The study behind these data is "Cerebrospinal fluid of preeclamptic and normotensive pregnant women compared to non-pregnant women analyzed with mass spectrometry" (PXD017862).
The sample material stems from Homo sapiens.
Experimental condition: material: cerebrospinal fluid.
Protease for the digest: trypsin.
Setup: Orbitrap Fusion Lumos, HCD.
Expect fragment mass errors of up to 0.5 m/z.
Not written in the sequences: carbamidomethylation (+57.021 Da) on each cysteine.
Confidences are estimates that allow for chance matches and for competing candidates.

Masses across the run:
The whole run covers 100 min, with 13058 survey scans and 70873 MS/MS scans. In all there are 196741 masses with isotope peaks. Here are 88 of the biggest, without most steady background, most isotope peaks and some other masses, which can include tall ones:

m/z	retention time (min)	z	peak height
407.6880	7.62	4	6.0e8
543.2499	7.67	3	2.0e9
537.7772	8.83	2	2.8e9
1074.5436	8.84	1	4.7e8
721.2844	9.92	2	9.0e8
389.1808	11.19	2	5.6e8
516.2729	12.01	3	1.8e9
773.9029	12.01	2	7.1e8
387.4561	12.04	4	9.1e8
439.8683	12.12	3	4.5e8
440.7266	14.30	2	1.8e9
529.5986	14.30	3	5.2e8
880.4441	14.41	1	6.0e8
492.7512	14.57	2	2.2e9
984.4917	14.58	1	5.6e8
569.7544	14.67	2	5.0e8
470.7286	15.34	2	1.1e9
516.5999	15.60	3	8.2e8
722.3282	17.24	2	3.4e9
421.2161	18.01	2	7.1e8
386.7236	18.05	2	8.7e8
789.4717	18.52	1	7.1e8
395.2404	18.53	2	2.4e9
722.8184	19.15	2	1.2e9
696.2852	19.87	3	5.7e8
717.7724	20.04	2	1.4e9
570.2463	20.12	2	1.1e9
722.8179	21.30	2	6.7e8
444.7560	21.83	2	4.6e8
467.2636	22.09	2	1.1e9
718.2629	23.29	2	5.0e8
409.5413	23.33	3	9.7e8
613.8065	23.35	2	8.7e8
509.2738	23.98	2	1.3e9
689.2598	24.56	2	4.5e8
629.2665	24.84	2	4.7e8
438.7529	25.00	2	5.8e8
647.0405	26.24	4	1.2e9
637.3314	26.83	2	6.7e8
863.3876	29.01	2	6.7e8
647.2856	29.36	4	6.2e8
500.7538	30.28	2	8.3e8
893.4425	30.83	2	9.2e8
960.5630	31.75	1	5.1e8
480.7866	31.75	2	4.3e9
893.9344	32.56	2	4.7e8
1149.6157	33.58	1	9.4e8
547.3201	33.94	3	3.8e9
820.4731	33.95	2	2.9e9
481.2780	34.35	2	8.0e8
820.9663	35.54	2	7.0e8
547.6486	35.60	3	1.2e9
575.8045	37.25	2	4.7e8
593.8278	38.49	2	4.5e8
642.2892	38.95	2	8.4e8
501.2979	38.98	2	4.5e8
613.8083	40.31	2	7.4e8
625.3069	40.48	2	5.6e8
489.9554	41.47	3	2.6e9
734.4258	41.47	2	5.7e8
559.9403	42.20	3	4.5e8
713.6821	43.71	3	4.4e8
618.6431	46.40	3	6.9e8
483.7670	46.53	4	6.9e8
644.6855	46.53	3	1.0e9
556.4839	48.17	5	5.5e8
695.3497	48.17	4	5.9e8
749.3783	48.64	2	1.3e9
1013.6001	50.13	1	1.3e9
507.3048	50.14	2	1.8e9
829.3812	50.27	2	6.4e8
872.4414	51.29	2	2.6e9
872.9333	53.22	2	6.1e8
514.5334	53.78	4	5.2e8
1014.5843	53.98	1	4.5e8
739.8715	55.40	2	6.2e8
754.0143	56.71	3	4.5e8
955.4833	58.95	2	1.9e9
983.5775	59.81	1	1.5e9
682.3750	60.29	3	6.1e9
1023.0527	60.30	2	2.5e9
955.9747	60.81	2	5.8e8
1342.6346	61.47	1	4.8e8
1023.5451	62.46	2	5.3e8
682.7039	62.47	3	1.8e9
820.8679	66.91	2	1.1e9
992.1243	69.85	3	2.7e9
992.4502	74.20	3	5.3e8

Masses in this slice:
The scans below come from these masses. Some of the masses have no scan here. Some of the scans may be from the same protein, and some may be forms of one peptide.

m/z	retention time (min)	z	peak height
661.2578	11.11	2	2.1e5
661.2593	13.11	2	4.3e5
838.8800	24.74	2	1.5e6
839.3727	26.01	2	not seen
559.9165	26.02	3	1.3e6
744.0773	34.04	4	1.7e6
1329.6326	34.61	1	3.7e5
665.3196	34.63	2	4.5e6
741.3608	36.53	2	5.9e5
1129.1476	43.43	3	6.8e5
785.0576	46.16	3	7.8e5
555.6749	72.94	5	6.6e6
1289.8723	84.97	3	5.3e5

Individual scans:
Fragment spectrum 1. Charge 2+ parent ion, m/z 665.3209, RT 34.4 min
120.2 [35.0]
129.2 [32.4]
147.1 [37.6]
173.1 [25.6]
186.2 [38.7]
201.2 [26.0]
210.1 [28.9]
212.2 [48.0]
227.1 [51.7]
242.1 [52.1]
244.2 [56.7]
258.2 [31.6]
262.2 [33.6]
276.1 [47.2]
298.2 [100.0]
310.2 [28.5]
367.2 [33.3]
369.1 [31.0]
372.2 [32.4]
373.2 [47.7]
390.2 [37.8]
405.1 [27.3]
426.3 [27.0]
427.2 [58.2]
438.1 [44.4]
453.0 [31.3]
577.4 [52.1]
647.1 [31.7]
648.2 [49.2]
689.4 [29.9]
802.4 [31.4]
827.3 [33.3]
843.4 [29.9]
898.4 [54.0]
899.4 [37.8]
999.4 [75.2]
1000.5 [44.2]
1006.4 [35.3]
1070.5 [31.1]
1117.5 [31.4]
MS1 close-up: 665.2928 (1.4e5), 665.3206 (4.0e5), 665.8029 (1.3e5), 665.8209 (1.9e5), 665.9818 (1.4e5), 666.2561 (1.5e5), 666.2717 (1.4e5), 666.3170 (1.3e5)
First choice: ASTATAEQFFQ(deam)K
Confidence: 95%
Matched peaks: y1 (147.1), y2 (276.1), y6 (827.3), y7 (898.4), y8 (999.4), y9 (1070.5), y2-H2O (258.2), b3-H2O (242.1), y3-H2O or y6-H2O 2+ (405.1), immonium F (120.2), y7 isotope (899.4), y8 isotope (1000.5)

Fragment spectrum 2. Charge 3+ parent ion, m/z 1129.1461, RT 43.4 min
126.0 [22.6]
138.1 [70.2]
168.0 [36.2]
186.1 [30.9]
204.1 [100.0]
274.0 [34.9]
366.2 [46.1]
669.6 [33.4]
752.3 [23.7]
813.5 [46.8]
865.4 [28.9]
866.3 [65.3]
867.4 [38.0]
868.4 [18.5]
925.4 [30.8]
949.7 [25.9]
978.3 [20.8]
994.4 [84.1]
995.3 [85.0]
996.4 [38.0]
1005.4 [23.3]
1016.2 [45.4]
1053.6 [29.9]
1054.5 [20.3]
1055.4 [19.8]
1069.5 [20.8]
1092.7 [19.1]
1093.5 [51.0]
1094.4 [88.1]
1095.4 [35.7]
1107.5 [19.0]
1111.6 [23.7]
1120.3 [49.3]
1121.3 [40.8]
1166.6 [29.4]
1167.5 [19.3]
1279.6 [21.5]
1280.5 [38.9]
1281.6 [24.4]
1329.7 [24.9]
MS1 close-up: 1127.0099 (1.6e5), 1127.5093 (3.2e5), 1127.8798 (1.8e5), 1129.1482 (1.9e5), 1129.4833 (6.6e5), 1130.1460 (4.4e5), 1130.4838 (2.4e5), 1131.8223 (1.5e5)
First choice: LSSQCLHQN(deam)GETLYNSGDTWVQNCQQ(deam)CR
Confidence: 25%
Also possible: LSSQCLHQN(deam)GETLYNSGDTWVQNCQ(deam)QCR (25%)
The peaks do not settle the modification site.
Matched peaks, taking the likeliest candidate: y2 2+ (168.0), y5 (752.3), y6 (866.3), y7 (994.4), y8 (1093.5), y9 (1279.6), y21 2+ (1280.5), b9 (1069.5), b15-NH3 2+ or b15-H2O 2+ (865.4), y6 isotope (867.4)

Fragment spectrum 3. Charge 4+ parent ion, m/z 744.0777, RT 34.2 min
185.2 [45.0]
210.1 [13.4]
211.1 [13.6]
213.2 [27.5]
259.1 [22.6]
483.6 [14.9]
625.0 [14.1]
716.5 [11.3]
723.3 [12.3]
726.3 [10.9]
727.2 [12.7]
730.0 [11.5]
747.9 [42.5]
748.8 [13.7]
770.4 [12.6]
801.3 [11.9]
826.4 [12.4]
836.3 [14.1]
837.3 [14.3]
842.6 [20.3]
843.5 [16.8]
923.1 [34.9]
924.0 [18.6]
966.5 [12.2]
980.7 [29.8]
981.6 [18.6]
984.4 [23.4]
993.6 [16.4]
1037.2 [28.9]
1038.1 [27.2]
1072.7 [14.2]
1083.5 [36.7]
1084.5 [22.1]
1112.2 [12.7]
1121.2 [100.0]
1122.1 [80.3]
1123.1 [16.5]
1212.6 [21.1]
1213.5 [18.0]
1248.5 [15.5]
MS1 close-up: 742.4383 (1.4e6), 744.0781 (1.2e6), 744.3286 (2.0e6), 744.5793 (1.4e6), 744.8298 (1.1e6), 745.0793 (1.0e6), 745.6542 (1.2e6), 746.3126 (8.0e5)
First choice: LVESSGCPALDCPESHQ(deam)ITLSHSCCK
Confidence: 50%
Matched peaks: y12 2+ (730.0), y15 2+ (923.1), y16 2+ (980.7), y17 2+ (1037.2), y18 2+ (1072.7), y19 2+ (1121.2), y19 3+ (747.9), b2 (213.2), y19-H2O 2+ (1112.2), a2 (185.2)

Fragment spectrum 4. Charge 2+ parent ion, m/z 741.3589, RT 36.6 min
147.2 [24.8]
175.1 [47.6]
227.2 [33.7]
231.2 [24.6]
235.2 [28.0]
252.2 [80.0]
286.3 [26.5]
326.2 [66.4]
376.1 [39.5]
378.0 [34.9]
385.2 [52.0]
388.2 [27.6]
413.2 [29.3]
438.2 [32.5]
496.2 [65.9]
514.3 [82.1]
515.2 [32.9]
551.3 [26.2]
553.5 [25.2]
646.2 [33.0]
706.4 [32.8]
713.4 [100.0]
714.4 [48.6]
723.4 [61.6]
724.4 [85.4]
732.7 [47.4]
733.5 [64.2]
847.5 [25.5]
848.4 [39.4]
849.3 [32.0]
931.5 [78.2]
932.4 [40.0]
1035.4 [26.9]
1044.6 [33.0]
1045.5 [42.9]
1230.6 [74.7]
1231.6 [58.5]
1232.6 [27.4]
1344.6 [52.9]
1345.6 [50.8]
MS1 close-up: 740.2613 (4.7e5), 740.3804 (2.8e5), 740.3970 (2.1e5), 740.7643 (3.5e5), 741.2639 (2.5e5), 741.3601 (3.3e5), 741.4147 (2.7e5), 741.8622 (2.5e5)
First choice: HNGQ(deam)IWVLENDR
Confidence: 95%
Matched peaks: y1 (175.1), y5 (646.2), y7 (931.5), y8 (1044.6), y10 (1230.6), y11 (1344.6), b2 (252.2), b4 (438.2), b5 (551.3), b2-NH3 (235.2), p-H2O 2+ (732.7), y7 isotope (932.4), y10 isotope (1231.6), y11 isotope (1345.6)

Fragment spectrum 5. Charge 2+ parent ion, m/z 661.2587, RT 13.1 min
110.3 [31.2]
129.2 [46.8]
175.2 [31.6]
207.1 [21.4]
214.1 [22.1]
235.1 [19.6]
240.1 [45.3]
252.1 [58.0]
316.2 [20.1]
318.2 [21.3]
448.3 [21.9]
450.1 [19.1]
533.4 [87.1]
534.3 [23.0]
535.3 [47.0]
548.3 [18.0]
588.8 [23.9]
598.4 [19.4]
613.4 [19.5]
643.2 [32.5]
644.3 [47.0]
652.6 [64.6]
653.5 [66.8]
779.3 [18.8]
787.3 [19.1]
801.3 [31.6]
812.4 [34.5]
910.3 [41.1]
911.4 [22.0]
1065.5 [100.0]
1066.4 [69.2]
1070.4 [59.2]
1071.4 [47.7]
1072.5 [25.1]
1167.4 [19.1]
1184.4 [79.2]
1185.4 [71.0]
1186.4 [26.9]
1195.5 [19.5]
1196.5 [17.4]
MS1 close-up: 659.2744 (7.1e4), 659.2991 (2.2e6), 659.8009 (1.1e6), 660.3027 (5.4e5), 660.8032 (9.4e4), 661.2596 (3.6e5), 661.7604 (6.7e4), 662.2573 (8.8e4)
First choice: HNCMEN(deam)SICR
Confidence: 98%
Matched peaks: y1 (175.2), y3 (448.3), y4 (535.3), y6 (779.3), y7 (910.3), y8 (1070.4), y9 (1184.4), b2 (252.1), b6 (787.3), y2-NH3 (318.2), y9-NH3 (1167.4), b2-NH3 (235.1), p-H2O 2+ (652.6), y7 isotope (911.4), y8 isotope (1071.4), y9 isotope (1185.4)

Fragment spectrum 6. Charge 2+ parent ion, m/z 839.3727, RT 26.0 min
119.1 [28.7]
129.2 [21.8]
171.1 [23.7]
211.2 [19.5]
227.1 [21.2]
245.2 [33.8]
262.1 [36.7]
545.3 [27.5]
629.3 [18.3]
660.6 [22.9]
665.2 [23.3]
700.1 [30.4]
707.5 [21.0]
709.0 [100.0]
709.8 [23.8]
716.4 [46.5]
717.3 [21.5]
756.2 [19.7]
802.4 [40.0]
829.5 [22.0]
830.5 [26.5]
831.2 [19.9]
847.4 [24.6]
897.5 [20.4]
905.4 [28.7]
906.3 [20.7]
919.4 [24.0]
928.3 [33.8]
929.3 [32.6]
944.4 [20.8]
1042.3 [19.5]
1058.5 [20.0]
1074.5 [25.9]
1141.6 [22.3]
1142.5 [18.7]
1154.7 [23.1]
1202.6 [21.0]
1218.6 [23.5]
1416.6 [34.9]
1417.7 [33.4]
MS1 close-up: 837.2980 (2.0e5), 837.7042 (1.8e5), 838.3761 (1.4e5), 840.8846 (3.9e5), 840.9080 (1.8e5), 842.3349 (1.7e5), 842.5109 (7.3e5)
First choice: TCPTCNDFHGLVQ(deam)K
Confidence: 95%
Matched peaks: y5 (545.3), y7 (829.5), y8 (944.4), y9 (1058.5), y10 (1218.6), y11 2+ (660.6), y12 (1416.6), y12 2+ (709.0), b2 (262.1), y1-H2O (129.2), y12-H2O 2+ (700.1), b6-H2O (716.4), p-H2O 2+ (830.5), y12 isotope (1417.7)

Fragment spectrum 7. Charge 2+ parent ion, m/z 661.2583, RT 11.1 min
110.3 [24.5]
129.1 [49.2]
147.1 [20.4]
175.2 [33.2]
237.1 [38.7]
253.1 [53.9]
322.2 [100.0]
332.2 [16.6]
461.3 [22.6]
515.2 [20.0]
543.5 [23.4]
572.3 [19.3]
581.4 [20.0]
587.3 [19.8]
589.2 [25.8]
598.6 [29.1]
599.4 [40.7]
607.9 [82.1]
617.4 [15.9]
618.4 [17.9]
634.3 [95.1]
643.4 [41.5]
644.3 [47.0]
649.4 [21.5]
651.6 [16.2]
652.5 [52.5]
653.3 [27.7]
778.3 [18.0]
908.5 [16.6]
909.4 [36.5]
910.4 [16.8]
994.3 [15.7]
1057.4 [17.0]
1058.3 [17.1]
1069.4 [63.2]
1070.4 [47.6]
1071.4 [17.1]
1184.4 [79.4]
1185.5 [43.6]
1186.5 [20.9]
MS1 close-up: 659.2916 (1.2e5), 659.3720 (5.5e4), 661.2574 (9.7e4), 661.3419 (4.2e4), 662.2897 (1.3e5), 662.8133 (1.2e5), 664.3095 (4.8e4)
First choice: HN(deam)CMENSICR
Confidence: 99%
Matched peaks: y1 (175.2), y5 (649.4), y6 (778.3), y7 (909.4), y8 (1069.4), y9 (1184.4), b2 (253.1), p-H2O 2+ (652.5), y7 isotope (910.4), y8 isotope (1070.4), y9 isotope (1185.5)

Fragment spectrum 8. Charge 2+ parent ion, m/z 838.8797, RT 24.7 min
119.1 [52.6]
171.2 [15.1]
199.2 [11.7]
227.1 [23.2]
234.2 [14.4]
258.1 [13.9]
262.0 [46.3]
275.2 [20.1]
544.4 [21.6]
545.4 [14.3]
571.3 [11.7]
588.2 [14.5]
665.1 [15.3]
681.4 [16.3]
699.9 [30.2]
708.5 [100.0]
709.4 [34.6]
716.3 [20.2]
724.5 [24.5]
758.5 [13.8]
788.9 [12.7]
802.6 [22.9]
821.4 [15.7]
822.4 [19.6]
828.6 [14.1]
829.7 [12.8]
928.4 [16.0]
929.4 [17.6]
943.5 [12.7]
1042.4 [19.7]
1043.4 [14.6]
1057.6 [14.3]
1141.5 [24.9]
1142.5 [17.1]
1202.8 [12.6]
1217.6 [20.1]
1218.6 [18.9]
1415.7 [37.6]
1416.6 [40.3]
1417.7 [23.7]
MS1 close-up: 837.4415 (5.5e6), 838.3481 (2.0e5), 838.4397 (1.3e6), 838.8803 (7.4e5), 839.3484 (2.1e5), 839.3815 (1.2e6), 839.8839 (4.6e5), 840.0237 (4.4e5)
First choice: TCPTCNDFHGLVQK
Confidence: 99%
Matched peaks: y2 (275.2), y5 (544.4), y6 (681.4), y7 (828.6), y8 (943.5), y9 (1057.6), y10 (1217.6), y12 (1415.7), y12 2+ (708.5), b2 (262.0), y2-NH3 (258.1), b6-H2O (716.3), a2 (234.2), y10 isotope (1218.6), y12 isotope (1416.6)

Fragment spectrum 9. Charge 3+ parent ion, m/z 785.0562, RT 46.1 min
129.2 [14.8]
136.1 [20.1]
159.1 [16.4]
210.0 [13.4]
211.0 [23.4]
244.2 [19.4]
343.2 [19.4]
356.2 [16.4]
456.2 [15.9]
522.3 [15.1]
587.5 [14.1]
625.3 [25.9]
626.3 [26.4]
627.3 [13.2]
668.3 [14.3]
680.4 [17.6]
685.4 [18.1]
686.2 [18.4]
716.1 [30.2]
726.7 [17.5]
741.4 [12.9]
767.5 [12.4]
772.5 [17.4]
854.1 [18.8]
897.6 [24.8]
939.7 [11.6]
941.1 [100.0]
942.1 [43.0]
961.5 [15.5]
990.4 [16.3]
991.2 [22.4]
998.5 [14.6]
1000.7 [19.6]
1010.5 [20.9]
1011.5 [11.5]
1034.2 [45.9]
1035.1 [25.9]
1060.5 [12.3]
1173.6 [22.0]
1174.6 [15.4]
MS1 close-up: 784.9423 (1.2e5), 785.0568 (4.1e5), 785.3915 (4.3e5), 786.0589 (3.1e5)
First choice: ASQSVSSYLAWYQQ(deam)KPGQAPR
Confidence: 35%
Also possible: ASQSVSSYLAWYQQKPGQ(deam)APR (35%); ASQSVSSYLAWYQ(deam)QKPGQAPR (30%)
The peaks do not settle the modification site.
Matched peaks, taking the likeliest candidate: y3 (343.2), y6 (625.3), y9 (1010.5), y10 (1173.6), y10 2+ (587.5), y11 2+ (680.4), y12 2+ (716.1), y13 2+ (772.5), y14 2+ (854.1), y15 2+ (897.6), y16 2+ (941.1), y17 2+ (990.4), y18 2+ (1034.2), b4-H2O (356.2), b5-NH3 (456.2), immonium Y (136.1), y9 isotope (1011.5), y10 isotope (1174.6)

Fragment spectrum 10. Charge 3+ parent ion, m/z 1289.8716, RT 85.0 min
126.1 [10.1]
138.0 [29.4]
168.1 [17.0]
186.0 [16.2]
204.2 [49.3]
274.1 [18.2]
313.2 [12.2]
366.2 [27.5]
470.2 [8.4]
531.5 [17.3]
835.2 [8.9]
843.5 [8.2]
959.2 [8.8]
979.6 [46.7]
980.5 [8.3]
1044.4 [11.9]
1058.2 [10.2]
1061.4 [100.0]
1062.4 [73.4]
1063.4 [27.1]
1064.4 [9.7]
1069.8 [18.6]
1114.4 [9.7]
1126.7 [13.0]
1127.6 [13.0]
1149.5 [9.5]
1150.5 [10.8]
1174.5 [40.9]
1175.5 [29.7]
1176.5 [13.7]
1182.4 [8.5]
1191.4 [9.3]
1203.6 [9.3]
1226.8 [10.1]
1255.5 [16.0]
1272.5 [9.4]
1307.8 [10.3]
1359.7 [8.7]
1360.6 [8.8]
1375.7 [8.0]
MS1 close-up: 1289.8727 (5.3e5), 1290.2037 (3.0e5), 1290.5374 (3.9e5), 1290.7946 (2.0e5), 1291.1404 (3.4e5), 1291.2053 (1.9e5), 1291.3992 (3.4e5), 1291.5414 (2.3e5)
First choice: CLQGEVDCWPLPCPDVECEFSILPEN(deam)ECCPR as its M+1 isotope
Confidence: 30%
Also possible: CLQ(deam)GEVDCWPLPCPDVECEFSILPENECCPR as its M+1 isotope (30%)
Matched peaks, taking the likeliest candidate: y11 (1375.7), y18 2+ (1126.7), y22 2+ (1360.6), b2 (274.1), y8-H2O (1044.4)

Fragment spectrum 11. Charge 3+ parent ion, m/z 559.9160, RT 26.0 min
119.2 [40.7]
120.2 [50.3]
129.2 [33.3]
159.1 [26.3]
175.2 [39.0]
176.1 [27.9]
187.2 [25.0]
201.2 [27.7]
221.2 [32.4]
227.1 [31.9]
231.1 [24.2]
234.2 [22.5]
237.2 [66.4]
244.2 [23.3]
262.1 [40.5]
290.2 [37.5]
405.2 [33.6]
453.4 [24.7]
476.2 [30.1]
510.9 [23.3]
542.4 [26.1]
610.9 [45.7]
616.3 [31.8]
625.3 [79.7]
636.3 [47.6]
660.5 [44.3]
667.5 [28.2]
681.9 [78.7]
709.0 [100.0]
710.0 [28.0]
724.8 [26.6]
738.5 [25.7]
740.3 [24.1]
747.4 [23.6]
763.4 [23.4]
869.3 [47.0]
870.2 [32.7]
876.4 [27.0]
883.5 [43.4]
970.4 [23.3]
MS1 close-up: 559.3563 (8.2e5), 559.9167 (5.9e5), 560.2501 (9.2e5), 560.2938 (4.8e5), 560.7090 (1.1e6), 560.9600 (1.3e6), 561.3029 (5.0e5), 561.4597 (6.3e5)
First choice: none found

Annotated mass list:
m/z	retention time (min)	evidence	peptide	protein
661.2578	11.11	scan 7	HN(deam)CMENSICR	NELL2
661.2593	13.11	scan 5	HNCMEN(deam)SICR	NELL2
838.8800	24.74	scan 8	TCPTCNDFHGLVQK	NELL2
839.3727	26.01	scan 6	TCPTCNDFHGLVQ(deam)K	NELL2
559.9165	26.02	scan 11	unassigned	-
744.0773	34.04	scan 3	LVESSGCPALDCPESHQ(deam)ITLSHSCCK (uncertain)	NELL2, if the peptide is right
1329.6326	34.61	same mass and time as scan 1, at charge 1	ASTATAEQFFQ(deam)K	NELL2
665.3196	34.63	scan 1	ASTATAEQFFQ(deam)K	NELL2
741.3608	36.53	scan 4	HNGQ(deam)IWVLENDR	NELL2
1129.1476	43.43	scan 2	LSSQCLHQN(deam)GETLYNSGDTWVQNCQQ(deam)CR (only a guess)	NELL2, if the peptide is right
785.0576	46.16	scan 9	ASQSVSSYLAWYQQ(deam)KPGQAPR (site uncertain)	IGKV3D-11 (or a close relative)
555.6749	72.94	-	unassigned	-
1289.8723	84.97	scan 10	CLQGEVDCWPLPCPDVECEFSILPEN(deam)ECCPR as its M+1 isotope (only a guess)	NELL2, if the peptide is right

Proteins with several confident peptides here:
- Scans 1, 4, 5, 6, 7 and 8: 4 peptides of Protein kinase C-binding protein NELL2 (NELL2, Q99435). These scans cover residues 69-80, 227-240, 405-414 and 648-659 of its 816 residues. Scans 2, 3 and 10 may belong here too.